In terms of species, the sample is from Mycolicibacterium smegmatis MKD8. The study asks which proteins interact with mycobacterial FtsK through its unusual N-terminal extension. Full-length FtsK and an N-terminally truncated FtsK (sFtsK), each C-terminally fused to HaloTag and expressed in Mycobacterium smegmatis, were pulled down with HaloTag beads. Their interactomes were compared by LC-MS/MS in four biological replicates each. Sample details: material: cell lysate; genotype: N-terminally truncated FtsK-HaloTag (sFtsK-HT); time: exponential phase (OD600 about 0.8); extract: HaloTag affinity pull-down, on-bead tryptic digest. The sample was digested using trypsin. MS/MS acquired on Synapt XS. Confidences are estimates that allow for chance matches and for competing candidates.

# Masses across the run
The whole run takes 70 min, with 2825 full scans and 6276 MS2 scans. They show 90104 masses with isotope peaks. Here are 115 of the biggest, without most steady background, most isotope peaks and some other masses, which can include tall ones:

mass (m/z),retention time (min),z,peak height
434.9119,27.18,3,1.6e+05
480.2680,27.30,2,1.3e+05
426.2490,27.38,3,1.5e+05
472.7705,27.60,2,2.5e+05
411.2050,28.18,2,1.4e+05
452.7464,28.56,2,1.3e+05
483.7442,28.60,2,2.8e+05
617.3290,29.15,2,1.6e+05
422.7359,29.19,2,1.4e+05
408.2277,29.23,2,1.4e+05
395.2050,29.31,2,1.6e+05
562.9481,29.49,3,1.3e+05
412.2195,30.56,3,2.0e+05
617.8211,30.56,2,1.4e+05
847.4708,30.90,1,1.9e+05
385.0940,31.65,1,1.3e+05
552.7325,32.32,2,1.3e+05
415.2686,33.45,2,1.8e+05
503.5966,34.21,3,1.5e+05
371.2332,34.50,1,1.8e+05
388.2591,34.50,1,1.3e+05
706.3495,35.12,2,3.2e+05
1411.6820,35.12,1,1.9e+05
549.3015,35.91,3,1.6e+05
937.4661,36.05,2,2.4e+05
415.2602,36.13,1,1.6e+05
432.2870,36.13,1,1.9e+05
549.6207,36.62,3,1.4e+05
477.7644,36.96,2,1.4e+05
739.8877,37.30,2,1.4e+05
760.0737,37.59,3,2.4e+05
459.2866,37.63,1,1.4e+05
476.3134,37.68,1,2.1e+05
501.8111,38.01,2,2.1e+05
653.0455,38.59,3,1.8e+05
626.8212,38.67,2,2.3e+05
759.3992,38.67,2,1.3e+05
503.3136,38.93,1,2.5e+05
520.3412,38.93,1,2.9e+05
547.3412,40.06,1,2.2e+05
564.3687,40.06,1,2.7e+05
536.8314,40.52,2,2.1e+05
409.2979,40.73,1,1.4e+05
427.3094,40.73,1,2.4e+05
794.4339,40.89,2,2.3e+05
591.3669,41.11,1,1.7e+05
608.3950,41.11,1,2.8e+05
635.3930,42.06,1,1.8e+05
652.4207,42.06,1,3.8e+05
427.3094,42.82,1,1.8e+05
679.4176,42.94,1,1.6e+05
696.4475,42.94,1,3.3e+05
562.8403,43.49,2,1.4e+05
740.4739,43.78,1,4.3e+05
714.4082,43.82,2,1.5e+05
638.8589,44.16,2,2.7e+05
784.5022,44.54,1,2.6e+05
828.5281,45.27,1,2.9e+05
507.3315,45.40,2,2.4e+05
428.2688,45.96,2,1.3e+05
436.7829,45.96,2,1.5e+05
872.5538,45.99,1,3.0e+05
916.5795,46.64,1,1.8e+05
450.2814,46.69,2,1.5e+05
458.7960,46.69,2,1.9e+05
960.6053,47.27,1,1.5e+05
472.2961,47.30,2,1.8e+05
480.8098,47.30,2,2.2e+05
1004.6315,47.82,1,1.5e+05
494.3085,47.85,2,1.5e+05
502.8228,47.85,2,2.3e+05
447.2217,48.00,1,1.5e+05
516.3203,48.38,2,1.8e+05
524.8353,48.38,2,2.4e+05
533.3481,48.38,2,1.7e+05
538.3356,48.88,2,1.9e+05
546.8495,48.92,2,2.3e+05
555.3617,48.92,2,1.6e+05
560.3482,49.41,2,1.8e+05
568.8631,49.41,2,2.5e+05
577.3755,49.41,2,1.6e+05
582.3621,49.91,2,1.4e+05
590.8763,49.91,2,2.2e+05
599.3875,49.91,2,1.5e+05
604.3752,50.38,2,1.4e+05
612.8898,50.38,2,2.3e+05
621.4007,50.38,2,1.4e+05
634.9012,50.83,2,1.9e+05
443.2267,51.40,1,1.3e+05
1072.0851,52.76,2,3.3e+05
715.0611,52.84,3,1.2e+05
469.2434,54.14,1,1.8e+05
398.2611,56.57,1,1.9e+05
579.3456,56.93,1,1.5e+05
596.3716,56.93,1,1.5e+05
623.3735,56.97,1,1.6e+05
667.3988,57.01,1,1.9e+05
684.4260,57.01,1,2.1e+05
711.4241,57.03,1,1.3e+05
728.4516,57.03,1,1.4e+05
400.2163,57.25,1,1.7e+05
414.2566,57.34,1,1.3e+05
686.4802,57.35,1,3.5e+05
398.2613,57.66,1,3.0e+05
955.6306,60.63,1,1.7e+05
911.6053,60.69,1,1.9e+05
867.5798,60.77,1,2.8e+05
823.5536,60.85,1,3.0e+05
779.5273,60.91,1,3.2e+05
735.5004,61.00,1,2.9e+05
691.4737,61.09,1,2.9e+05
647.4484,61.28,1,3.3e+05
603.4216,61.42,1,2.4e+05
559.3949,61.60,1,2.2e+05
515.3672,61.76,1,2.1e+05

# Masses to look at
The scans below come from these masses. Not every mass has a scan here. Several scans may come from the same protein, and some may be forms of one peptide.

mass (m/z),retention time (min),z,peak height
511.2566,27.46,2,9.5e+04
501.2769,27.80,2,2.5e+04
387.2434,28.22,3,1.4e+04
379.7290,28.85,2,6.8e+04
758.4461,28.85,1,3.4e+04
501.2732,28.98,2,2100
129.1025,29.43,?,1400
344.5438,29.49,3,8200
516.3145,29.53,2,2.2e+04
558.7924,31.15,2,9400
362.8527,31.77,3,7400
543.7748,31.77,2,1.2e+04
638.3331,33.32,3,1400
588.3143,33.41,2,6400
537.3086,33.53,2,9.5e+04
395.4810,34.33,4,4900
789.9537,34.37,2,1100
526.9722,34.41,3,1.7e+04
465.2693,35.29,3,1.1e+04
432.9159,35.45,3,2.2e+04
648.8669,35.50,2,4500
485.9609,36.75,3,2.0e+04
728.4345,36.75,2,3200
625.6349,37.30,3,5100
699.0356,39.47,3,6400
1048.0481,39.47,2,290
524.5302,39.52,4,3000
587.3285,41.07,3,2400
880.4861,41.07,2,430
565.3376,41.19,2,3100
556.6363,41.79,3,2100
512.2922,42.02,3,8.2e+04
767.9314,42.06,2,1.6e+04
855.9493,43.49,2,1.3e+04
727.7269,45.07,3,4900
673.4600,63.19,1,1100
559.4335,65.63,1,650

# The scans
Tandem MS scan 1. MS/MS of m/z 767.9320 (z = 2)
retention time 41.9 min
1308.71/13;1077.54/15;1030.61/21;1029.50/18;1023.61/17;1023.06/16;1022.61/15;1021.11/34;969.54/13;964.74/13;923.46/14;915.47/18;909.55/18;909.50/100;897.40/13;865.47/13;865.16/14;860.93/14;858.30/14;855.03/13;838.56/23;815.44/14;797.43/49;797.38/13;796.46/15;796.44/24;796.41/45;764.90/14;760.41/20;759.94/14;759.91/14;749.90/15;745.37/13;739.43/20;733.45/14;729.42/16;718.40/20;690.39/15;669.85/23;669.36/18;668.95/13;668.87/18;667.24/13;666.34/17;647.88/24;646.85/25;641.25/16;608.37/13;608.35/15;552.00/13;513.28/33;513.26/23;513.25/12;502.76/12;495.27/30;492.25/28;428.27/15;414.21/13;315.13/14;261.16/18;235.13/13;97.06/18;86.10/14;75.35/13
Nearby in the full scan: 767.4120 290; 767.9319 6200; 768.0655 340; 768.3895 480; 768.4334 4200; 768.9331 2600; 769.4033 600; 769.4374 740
Matched peaks: 495.27 y4, 608.35 y5, 796.41 y7, 909.50 y8, 668.87 y12 2+, 718.40 y13 2+, 513.26 b5, 739.43 b7, 796.46 b8, 315.13 internal ENA, 86.10 immonium L/I
Candidate peptides:
- VVENAIIGMLPHNK (0.99)

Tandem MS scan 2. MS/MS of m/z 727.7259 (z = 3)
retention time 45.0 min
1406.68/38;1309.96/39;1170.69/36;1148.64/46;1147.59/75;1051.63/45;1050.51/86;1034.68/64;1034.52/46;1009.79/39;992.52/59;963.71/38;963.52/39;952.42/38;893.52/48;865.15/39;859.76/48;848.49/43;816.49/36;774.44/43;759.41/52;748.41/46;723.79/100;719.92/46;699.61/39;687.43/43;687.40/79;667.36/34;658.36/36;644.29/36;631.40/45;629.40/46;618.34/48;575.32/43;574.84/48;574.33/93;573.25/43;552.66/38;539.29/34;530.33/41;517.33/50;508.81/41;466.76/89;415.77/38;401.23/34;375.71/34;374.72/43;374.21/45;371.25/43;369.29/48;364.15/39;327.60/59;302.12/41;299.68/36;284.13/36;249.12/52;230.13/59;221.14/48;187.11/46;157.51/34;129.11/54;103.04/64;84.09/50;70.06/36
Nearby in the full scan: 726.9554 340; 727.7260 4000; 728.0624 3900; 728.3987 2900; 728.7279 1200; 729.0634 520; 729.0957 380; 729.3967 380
Matched peaks: 687.40 y7, 963.52 y9, 1147.59 y11, 667.36 y13 2+, 374.21 b7 2+, 658.36 b6-H2O, 70.06 immonium P
Candidate peptides:
- KFEVTAATVSPSFEGLSAIAR (0.90)

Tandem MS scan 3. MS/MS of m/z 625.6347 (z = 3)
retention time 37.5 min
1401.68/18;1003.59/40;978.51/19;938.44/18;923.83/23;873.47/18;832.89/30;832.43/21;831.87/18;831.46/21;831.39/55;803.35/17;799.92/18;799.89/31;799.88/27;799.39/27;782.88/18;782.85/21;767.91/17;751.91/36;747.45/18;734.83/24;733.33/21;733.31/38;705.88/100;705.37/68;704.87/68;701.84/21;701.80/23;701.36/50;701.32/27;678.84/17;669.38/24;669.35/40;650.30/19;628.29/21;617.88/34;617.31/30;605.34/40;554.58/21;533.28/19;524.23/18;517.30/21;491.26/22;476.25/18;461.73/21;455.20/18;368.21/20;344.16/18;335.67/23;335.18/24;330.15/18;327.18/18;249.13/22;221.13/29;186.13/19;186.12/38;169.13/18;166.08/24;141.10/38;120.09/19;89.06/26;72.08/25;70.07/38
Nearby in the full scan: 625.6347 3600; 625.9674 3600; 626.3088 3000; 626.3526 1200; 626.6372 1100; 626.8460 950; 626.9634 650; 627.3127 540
Matched peaks: 669.35 y5, 335.18 y5 2+, 733.33 y12 2+, 782.85 y13 2+, 831.39 y14 2+, 799.39 y14-CH4SO 2+, 186.12 a2, 70.07 immonium P, 799.89 y14-CH4SO 2+ iso1
Candidate peptides:
- NVPVM[+15.9949]FEGGQMPIHM[+15.9949]R (0.30)
- NVPVMFEGGQM[+15.9949]PIHM[+15.9949]R (0.25)
The site of the modification is ambiguous.

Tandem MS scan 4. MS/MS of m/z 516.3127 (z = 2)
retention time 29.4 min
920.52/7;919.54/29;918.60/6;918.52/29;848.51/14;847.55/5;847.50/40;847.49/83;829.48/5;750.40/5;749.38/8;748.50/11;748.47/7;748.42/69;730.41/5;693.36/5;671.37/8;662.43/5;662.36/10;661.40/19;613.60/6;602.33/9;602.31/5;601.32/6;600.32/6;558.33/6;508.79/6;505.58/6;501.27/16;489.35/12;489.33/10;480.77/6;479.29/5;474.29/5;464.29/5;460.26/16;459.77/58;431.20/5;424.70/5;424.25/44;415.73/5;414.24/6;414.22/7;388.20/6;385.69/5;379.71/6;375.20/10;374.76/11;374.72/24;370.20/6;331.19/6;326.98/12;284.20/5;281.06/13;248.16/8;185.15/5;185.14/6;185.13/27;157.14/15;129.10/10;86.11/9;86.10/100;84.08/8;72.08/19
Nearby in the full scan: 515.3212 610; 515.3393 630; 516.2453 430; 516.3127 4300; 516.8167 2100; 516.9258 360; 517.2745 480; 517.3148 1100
Matched peaks: 248.16 y2, 489.35 y4, 661.40 y6, 331.19 y6 2+, 748.42 y7, 374.72 y7 2+, 847.49 y8, 424.25 y8 2+, 918.52 y9, 459.77 y9 2+, 185.13 b2, 284.20 b3, 671.37 b7, 129.10 y1-H2O, 730.41 y7-H2O, 829.48 y8-H2O, 415.73 y8-NH3 2+, 157.14 a2, 414.24 internal GDKL, 72.08 immonium V, 86.10 immonium L/I
Candidate peptides:
- IAVSGDKLTK (0.99)

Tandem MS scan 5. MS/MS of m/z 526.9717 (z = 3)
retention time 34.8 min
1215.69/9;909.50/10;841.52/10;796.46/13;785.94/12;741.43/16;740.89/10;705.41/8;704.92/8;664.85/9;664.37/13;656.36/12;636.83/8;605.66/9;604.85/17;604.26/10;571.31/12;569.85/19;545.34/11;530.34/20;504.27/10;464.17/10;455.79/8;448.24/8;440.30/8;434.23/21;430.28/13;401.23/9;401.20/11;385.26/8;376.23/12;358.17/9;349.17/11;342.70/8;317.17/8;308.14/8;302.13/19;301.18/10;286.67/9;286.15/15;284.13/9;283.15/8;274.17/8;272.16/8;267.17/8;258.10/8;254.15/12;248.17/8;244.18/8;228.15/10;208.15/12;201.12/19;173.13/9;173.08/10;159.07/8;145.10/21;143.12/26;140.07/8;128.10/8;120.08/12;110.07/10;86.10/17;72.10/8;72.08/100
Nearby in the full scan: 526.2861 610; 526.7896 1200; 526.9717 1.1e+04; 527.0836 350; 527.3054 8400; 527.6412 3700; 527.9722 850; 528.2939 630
Matched peaks: 301.18 y3, 530.34 y5, 909.50 y8, 571.31 b6, 143.12 a2, 272.16 internal AVT, 302.13 internal TAE, 401.20 internal VTAE, 72.08 immonium V, 86.10 immonium L/I, 110.07 immonium H
Candidate peptides:
- VAVTAEVLEHTKGPK (0.90)

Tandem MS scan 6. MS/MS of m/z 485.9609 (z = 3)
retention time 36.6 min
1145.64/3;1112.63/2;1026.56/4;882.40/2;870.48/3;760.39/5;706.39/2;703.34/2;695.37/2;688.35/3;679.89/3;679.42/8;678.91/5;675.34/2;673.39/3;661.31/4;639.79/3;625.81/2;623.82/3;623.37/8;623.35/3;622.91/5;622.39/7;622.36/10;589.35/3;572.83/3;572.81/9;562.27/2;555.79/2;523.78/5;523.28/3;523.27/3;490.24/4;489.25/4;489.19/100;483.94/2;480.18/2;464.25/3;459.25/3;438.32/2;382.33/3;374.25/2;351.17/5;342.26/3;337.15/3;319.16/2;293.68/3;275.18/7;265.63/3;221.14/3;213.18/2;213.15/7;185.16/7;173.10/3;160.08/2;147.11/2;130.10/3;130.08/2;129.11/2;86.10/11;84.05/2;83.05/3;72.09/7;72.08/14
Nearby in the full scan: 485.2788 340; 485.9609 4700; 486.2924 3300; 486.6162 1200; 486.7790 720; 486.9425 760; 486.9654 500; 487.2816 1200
Matched peaks: 147.11 y1, 523.28 y10 2+, 572.81 y11 2+, 622.36 y12 2+, 678.91 y13 2+, 351.17 y7-H2O 2+, 185.16 a2, 72.08 immonium V, 86.10 immonium L/I
Candidate peptides:
- VLVVIGRTDEVGAK (0.90)

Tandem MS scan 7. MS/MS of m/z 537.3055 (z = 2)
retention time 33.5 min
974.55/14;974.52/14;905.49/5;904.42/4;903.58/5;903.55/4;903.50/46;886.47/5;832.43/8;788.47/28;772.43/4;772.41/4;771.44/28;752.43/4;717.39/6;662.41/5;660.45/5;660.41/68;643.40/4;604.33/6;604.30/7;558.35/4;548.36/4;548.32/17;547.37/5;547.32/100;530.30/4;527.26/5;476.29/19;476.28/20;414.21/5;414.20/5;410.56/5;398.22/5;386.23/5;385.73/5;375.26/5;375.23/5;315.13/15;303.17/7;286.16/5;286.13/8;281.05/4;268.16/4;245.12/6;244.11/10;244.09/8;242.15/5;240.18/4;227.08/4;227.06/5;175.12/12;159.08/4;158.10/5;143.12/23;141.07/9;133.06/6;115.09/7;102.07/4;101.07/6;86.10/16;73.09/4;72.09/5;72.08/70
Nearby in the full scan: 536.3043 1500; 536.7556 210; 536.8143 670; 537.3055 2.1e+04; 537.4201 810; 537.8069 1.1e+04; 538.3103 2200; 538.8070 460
Matched peaks: 175.12 y1, 375.23 y3, 476.28 y4, 547.32 y5, 660.41 y6, 788.47 y7, 903.50 y8, 974.52 y9, 414.20 b4, 530.30 y5-NH3, 771.44 y7-NH3, 385.73 y7-H2O 2+, 386.23 y7-NH3 2+, 886.47 y8-NH3, 143.12 a2, 242.15 internal QI, 315.13 internal ADQ, 72.08 immonium V, 86.10 immonium L/I, 101.07 immonium Q
Candidate peptides:
- VADQIATLSR (0.99)

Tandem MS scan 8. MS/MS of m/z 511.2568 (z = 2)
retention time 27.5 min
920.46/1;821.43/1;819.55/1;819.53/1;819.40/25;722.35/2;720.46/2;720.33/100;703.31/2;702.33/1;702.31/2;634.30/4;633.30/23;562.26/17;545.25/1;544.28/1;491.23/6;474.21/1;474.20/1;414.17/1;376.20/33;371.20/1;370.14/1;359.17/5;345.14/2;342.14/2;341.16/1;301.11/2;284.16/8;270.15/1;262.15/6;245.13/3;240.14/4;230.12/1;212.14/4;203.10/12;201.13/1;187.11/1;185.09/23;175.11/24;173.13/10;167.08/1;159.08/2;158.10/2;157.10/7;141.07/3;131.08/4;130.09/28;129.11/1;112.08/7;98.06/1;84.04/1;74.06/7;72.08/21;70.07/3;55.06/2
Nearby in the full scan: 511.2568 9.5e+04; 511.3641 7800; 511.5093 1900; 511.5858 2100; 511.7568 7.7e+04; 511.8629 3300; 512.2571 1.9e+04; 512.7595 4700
Matched peaks: 262.15 y2, 376.20 y3, 491.23 y4, 562.26 y5, 633.30 y6, 720.33 y7, 819.40 y8, 920.46 y9, 203.10 b2, 158.10 y1-NH3, 245.13 y2-NH3, 359.17 y3-NH3, 474.20 y4-NH3, 703.31 y7-NH3, 185.09 b2-H2O, 284.16 b3-H2O, 371.20 b4-H2O, 74.06 a1, 141.07 internal SA-H2O, 159.08 internal SA, 173.13 internal TV-CO, 201.13 internal TV, 230.12 internal SAA, 72.08 immonium V
Candidate peptides:
- TTVSAADNSR (0.99)

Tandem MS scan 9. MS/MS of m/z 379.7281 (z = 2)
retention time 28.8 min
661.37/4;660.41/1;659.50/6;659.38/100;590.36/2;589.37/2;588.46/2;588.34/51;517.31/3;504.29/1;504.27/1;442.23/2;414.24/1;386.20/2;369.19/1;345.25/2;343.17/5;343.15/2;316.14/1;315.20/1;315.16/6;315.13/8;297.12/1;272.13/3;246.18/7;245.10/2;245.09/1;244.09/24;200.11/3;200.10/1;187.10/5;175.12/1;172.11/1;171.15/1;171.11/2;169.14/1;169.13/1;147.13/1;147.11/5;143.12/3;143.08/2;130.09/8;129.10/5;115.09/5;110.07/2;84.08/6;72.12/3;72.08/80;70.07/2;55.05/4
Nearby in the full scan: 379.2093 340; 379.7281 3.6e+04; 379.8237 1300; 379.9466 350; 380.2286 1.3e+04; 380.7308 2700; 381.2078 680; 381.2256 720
Matched peaks: 147.11 y1, 246.18 y2, 345.25 y3, 517.31 y5, 588.34 y6, 659.38 y7, 171.11 b2, 129.10 y1-H2O, 130.09 y1-NH3, 143.12 a2, 115.09 internal AA-CO, 143.08 internal AA, 200.11 internal AAG, 244.09 internal AGD, 272.13 internal GDV, 315.13 internal AAGD, 72.08 immonium V, 84.08 immonium K-NH3
Candidate peptides:
- VAAGDVVK (0.99)

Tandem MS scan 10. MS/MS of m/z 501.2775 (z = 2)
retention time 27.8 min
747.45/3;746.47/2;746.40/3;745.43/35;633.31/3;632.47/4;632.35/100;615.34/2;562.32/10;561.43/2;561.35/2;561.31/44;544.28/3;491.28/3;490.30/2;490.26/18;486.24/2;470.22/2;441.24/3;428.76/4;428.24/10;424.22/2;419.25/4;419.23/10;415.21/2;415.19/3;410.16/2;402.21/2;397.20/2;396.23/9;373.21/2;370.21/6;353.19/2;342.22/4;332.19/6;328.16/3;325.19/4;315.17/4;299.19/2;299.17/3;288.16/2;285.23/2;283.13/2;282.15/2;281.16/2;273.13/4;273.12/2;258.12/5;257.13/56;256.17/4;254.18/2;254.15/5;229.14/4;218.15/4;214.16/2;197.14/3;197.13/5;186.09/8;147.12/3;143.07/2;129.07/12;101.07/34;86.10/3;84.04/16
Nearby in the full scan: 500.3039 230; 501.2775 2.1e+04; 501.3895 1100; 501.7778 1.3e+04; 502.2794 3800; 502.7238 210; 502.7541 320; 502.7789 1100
Matched peaks: 218.15 y2, 332.19 y3, 490.26 y5, 561.31 y6, 632.35 y7, 745.43 y8, 373.21 y8 2+, 129.07 b2, 257.13 b3, 370.21 b4, 441.24 b5, 315.17 y3-NH3, 544.28 y6-NH3, 428.24 y9-H2O 2+, 424.22 b5-NH3, 101.07 a2, 186.09 internal GQ, 273.12 internal ASN, 84.04 immonium Q-NH3, 86.10 immonium L/I
Candidate peptides:
- AGQIAAASNAK (0.99)

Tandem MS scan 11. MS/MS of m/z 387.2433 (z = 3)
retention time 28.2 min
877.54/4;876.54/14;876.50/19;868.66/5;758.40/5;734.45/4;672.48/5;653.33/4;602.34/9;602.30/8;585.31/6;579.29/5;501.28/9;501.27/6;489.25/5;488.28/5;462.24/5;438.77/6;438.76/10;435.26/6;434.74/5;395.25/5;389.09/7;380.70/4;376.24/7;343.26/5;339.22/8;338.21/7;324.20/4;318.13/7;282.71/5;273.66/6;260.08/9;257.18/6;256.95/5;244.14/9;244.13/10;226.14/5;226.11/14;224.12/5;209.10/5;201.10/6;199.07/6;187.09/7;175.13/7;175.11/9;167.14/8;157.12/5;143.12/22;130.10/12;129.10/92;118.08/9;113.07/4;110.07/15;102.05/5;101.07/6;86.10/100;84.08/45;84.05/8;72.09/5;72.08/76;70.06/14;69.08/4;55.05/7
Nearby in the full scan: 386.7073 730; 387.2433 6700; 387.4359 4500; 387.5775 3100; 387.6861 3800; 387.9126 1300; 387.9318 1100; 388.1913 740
Against scan 4, this peptide measures about 128.10 Da heavier. Shifted by that mass, divided by the ion's charge: that scan's y6 2+ to 395.25 (y7 2+ here), y7 to 876.50 (y8 here), y7 2+ to 438.76 (y8 2+ here).
Matched peaks: 395.25 y7 2+, 876.50 y8, 438.76 y8 2+, 129.10 y1-H2O, 434.74 b9-NH3 2+, 244.13 internal VSG, 72.08 immonium V, 84.08 immonium K-NH3, 86.10 immonium L/I
Candidate peptides:
- IAVSGDKLTKK (0.60)

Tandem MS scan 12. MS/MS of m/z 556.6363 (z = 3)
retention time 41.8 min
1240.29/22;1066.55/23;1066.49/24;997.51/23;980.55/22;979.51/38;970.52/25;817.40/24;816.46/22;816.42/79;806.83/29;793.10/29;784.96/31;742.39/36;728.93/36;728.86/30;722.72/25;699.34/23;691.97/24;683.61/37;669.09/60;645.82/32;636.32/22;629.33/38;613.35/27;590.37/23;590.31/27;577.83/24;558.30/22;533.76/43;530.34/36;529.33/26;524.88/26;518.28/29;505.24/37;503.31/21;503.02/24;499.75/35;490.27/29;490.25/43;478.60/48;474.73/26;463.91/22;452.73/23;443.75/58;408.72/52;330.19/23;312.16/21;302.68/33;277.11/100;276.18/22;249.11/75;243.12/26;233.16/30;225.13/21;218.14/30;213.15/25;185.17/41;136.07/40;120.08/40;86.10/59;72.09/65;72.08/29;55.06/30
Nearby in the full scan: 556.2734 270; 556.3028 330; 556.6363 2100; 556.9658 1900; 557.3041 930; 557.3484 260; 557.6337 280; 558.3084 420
Matched peaks: 302.68 y5 2+, 816.42 y7, 408.72 y7 2+, 979.51 y8, 490.25 y8 2+, 533.76 y9 2+, 590.31 y10 2+, 645.82 y11-H2O 2+, 185.17 a2, 72.08 immonium V, 86.10 immonium L/I, 120.08 immonium F
Candidate peptides:
- VLFELSYPDEKTAR (0.90)

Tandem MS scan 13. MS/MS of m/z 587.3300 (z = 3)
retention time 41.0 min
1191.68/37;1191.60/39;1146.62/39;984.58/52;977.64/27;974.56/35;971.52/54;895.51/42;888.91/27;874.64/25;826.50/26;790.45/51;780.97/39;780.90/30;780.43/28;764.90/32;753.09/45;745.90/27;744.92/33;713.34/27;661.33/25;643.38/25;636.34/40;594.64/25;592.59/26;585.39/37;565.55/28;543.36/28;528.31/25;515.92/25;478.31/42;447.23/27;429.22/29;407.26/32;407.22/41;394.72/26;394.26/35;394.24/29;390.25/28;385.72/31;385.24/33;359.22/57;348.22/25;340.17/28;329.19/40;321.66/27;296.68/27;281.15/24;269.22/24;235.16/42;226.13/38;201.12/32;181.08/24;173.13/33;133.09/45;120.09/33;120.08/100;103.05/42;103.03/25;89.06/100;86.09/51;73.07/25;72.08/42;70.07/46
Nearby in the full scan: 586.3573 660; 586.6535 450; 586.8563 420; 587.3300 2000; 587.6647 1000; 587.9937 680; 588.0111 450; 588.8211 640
Matched peaks: 790.45 y7, 974.56 y9, 744.92 y14 2+, 780.43 y15 2+, 201.12 b2, 643.38 y6-H2O, 173.13 a2, 72.08 immonium V, 86.09 immonium L/I
Candidate peptides:
- TVAANLTDALEGSTLKR (0.90)

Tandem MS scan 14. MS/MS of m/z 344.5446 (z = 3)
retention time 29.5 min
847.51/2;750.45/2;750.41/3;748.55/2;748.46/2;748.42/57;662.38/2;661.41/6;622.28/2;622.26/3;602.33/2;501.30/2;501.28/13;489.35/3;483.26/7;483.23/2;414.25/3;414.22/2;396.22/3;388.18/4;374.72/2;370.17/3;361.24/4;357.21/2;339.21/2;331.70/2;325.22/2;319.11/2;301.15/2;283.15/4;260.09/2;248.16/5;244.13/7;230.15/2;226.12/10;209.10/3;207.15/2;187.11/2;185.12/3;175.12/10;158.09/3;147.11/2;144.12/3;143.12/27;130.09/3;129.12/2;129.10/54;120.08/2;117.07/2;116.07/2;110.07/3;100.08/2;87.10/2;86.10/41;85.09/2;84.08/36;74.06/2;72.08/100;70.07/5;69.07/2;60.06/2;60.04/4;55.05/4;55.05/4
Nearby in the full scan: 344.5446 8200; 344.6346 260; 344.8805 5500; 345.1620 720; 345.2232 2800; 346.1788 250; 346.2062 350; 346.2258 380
The same neutral mass as scan 4, in a different charge state and at about the same time. Recurring here: that scan's y2, y4, y6, y7 and y7 2+.
Matched peaks: 147.11 y1, 74.06 y1 2+, 248.16 y2, 361.24 y3, 489.35 y4, 661.41 y6, 748.42 y7, 374.72 y7 2+, 847.51 y8, 129.10 y1-H2O, 130.09 y1-NH3, 230.15 y2-H2O, 116.07 y2-NH3 2+, 187.11 internal VS, 244.13 internal DK, 301.15 internal GDK, 60.04 immonium S, 72.08 immonium V, 84.08 immonium K-NH3, 86.10 immonium L/I, 87.10 immonium L/I iso1
Candidate peptides:
- IAVSGDKLTK (0.98)

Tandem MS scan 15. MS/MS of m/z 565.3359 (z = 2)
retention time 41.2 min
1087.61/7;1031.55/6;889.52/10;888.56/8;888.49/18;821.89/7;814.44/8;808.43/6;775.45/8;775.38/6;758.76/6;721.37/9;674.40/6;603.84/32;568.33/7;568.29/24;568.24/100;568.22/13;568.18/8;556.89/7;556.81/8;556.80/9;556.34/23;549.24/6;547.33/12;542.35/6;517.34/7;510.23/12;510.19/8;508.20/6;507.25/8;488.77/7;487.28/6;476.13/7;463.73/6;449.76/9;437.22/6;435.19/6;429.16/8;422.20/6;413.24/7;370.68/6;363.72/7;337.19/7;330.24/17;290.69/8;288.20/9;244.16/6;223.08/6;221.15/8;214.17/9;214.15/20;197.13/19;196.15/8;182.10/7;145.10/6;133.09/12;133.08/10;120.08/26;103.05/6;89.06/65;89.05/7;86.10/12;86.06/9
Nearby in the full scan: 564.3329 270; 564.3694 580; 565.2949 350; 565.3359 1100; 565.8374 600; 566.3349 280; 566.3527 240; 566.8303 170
Matched peaks: 288.20 y2, 674.40 y6, 214.15 a2, 556.81 precursor-NH3 2+
Candidate peptides:
- QILTTGDLLR (0.60)

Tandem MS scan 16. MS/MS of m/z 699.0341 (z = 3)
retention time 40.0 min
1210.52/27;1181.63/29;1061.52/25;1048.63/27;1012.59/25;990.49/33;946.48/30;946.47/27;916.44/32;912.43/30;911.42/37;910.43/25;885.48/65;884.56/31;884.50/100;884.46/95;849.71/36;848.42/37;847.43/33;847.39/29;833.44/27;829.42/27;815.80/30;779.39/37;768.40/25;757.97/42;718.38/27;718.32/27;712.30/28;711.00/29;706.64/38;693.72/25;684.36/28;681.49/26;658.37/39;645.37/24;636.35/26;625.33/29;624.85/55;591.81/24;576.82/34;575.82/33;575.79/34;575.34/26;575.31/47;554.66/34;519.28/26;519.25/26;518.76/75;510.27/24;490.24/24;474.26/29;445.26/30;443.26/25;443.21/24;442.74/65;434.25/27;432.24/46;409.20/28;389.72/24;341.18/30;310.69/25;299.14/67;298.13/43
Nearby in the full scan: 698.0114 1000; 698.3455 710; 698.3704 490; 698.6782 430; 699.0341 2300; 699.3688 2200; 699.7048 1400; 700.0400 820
Matched peaks: 432.24 y4, 718.38 y7, 847.43 y8, 946.48 y9, 518.76 b9 2+, 575.31 b10 2+, 624.85 b11 2+
Candidate peptides:
- NDRIHAVTELVEGQTPSTK (0.90)

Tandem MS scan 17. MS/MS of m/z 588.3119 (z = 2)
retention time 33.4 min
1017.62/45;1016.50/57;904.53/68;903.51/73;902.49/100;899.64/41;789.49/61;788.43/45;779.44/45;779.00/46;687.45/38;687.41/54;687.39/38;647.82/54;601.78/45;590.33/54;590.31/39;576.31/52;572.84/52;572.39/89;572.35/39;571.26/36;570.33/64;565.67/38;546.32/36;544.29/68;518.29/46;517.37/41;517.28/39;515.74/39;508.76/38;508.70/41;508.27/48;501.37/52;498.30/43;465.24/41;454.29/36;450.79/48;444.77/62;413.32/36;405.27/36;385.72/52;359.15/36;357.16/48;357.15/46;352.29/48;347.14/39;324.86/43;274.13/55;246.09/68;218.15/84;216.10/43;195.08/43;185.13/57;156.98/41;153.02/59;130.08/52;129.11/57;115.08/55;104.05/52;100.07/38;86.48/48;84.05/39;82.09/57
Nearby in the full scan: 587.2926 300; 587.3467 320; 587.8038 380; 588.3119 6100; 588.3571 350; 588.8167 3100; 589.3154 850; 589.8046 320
Matched peaks: 218.15 y2, 572.39 y6, 687.41 y7, 902.49 y9, 130.08 y1-NH3, 385.72 y8-H2O 2+, 1016.50 y10-NH3, 508.27 y10-H2O 2+, 508.76 y10-NH3 2+, 104.05 immonium M
Candidate peptides:
- AAMNTDAAVLAK (0.90)

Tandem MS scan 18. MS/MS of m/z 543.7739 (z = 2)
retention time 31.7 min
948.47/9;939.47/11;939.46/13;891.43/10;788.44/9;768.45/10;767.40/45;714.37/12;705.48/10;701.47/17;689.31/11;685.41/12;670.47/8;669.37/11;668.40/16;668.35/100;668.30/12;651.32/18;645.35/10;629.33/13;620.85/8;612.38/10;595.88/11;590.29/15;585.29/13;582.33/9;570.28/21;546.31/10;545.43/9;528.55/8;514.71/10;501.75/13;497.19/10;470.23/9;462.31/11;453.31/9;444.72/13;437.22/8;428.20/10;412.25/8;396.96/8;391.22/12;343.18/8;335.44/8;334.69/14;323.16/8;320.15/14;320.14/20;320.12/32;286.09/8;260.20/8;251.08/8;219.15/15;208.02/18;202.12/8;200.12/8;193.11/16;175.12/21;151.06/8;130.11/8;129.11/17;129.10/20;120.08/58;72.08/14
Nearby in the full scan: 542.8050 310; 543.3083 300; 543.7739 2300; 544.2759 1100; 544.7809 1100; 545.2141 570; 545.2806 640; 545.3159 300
Matched peaks: 175.12 y1, 668.35 y6, 939.46 y9, 320.12 b3, 651.32 y6-NH3, 120.08 immonium F
Candidate peptides:
- FGDVGGELHR (0.90)

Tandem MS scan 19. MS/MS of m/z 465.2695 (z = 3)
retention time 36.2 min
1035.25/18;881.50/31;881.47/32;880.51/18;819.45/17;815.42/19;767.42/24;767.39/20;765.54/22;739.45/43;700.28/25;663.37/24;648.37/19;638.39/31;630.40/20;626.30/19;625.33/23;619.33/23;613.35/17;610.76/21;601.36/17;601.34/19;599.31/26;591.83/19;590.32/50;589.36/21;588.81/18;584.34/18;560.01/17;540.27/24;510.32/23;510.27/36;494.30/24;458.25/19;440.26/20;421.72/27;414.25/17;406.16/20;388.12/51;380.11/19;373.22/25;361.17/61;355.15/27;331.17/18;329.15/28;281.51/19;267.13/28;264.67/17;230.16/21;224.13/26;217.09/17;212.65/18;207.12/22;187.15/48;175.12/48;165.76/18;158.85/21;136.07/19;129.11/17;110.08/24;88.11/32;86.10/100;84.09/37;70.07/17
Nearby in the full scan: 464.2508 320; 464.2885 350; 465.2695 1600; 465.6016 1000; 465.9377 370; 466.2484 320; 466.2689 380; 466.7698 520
Matched peaks: 175.12 y1, 373.22 y3, 510.27 y4, 767.42 y6, 880.51 y7, 590.32 y10 2+, 601.34 b11-H2O 2+, 86.10 immonium L/I
Candidate peptides:
- TIGELLEKHPTR (0.95)

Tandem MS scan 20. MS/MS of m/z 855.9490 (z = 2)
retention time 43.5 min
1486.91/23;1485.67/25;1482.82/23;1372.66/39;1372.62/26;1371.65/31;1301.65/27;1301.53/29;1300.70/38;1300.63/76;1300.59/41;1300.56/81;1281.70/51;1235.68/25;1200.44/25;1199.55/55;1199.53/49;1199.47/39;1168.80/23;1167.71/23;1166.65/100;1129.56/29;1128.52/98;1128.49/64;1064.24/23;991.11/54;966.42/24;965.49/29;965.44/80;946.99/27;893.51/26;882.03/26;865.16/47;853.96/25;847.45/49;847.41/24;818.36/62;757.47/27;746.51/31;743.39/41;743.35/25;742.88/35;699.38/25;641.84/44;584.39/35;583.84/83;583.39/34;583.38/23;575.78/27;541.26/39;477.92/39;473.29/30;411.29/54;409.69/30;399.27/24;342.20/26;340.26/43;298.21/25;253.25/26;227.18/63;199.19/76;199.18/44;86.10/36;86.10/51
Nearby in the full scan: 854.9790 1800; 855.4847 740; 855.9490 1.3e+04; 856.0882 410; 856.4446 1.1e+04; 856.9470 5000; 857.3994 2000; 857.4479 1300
Matched peaks: 818.36 y7, 409.69 y7 2+, 965.44 y8, 1128.49 y9, 1199.53 y10, 1300.59 y11, 227.18 b2, 340.26 b3, 411.29 b4, 583.38 b6, 893.51 b8, 199.18 a2, 847.41 precursor-NH3 2+, 298.21 internal IIA, 86.10 immonium L/I
Candidate peptides:
- LIIATAYFPQSEDSR (0.99)

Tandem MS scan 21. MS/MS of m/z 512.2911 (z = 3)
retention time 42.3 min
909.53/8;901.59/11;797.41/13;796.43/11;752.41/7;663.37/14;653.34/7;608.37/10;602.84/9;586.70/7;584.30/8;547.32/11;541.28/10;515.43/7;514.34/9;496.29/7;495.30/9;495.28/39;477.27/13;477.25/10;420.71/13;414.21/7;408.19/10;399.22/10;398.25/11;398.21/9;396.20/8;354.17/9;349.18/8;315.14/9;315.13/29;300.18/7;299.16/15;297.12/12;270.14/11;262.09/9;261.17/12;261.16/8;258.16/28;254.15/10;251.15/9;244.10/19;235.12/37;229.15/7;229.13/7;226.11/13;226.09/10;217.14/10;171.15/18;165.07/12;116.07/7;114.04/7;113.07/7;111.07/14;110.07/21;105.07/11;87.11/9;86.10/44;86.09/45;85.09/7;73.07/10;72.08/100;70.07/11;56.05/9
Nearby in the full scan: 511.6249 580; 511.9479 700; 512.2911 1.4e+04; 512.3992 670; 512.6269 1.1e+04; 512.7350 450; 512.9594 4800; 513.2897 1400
Matched peaks: 261.16 y2, 398.21 y3, 495.28 y4, 608.37 y5, 796.43 y7, 547.32 y10 2+, 171.15 a2, 70.07 immonium P, 72.08 immonium V, 86.09 immonium L/I, 110.07 immonium H
Candidate peptides:
- VVENAIIGMLPHNK (0.90)

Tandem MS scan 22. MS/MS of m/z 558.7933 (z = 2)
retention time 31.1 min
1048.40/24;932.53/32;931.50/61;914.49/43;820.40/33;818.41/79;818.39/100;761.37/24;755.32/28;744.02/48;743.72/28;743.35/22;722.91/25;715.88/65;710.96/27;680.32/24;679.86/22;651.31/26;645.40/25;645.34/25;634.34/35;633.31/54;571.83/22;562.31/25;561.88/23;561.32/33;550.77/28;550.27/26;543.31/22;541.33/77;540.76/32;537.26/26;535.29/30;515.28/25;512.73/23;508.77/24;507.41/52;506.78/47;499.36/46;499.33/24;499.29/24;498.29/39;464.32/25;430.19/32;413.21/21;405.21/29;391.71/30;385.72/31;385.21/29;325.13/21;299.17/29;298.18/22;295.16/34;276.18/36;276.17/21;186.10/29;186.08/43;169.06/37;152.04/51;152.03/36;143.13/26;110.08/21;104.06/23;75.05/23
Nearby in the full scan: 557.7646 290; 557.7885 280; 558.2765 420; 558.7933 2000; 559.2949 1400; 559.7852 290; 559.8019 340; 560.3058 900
Matched peaks: 276.17 y2, 405.21 y3, 761.37 y6, 818.41 y7, 931.50 y8, 299.17 b3, 169.06 b2-NH3, 550.27 precursor-NH3 2+
Candidate peptides:
- GQIGQDLETR (0.90)

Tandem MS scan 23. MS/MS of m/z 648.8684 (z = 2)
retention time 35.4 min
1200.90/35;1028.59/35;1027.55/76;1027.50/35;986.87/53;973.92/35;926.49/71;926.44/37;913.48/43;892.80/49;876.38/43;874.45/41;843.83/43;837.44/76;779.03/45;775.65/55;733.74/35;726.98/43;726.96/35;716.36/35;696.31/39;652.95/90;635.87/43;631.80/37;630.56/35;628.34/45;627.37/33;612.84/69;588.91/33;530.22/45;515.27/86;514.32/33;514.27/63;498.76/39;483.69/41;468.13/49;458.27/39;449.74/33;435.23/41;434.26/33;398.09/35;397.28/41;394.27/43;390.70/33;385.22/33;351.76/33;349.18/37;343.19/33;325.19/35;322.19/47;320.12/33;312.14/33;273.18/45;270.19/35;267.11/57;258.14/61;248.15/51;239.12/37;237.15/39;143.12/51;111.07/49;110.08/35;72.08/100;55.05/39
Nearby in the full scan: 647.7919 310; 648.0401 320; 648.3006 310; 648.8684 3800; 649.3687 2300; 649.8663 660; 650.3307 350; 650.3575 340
Matched peaks: 385.22 y3, 514.27 y4, 926.49 y8, 1027.55 y9, 837.44 y7-H2O, 143.12 a2, 72.08 immonium V
Candidate peptides:
- VAVTAEVLEHTK (0.90)

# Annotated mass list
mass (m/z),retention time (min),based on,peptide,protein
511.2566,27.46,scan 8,TTVSAADNSR,rpmI
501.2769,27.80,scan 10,AGQIAAASNAK,"Universal stress protein family protein, putative (A0A2U9PSL0)"
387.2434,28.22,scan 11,IAVSGDKLTKK (uncertain),"rplM, if the peptide is right"
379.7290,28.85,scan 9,VAAGDVVK,rplU
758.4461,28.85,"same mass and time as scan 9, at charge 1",VAAGDVVK,rplU
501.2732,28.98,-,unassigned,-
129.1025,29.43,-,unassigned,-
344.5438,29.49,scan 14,IAVSGDKLTK,rplM
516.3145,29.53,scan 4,IAVSGDKLTK,rplM
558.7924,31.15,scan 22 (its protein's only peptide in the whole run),GQIGQDLETR,Endoribonuclease L-PSP superfamily protein (A0QT19) (rests on one peptide)
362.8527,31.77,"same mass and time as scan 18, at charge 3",FGDVGGELHR,panB
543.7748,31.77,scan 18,FGDVGGELHR,panB
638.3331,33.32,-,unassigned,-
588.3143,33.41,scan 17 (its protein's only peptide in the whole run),AAMNTDAAVLAK,esxB (rests on one peptide)
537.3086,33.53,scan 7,VADQIATLSR,panB
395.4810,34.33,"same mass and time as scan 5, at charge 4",VAVTAEVLEHTKGPK,rplU
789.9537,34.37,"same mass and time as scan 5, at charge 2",VAVTAEVLEHTKGPK,rplU
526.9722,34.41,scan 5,VAVTAEVLEHTKGPK,rplU
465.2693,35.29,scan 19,TIGELLEKHPTR,rplM
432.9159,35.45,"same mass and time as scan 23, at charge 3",VAVTAEVLEHTK,rplU
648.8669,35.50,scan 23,VAVTAEVLEHTK,rplU
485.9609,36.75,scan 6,VLVVIGRTDEVGAK,rplD
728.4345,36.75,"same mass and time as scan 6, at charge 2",VLVVIGRTDEVGAK,rplD
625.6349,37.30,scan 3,NVPVM[+15.9949]FEGGQMPIHM[+15.9949]R (only a guess),"rplO, if the peptide is right"
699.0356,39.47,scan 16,NDRIHAVTELVEGQTPSTK,rplD
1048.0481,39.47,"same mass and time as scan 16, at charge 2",NDRIHAVTELVEGQTPSTK,rplD
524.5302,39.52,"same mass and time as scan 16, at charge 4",NDRIHAVTELVEGQTPSTK,rplD
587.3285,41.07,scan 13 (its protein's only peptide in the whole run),TVAANLTDALEGSTLKR,Cytochrome bc1 complex Rieske iron-sulfur subunit (A0A2U9PTT3) (rests on one peptide)
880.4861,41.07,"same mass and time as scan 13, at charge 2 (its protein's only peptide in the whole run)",TVAANLTDALEGSTLKR,Cytochrome bc1 complex Rieske iron-sulfur subunit (A0A2U9PTT3) (rests on one peptide)
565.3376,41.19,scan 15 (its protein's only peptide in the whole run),QILTTGDLLR (uncertain),"ATPase, MoxR family protein (A0A2U9PQQ0), if the peptide is right (rests on one peptide)"
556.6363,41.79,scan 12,VLFELSYPDEKTAR,rplP
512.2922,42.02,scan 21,VVENAIIGMLPHNK,rplM
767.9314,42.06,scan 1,VVENAIIGMLPHNK,rplM
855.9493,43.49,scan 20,LIIATAYFPQSEDSR,"Universal stress protein family protein, putative (A0A2U9PSL0)"
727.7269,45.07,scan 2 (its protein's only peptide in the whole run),KFEVTAATVSPSFEGLSAIAR,"Adenylate cyclase, putative (A0R091) (rests on one peptide)"
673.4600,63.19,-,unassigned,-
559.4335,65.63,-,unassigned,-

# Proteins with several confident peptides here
- Scans 1, 4, 14, 19 and 21: 3 peptides of Large ribosomal subunit protein uL13 (rplM, A0QSP8). These scans cover residues 62-71 and 88-113 of its 147 residues. Scan 11 may belong here too.
- Scans 5, 9 and 23: 3 peptides of Large ribosomal subunit protein bL21 (rplU, A0R151). These scans cover residues 16-23 and 58-72 of its 103 residues.
- Scans 6 and 16: 2 peptides of Large ribosomal subunit protein uL4 (rplD, A0QSD2). These scans cover residues 121-139 and 154-167 of its 215 residues.
- Scans 7 and 18: 2 peptides of 3-methyl-2-oxobutanoate hydroxymethyltransferase (panB, A0A2U9PTW6). These scans cover residues 144-153 and 257-266 of its 287 residues.
- Scans 10 and 20: 2 peptides of Universal stress protein family protein, putative (D806_038020, A0A2U9PSL0). These scans cover residues 24-49 of its 147 residues.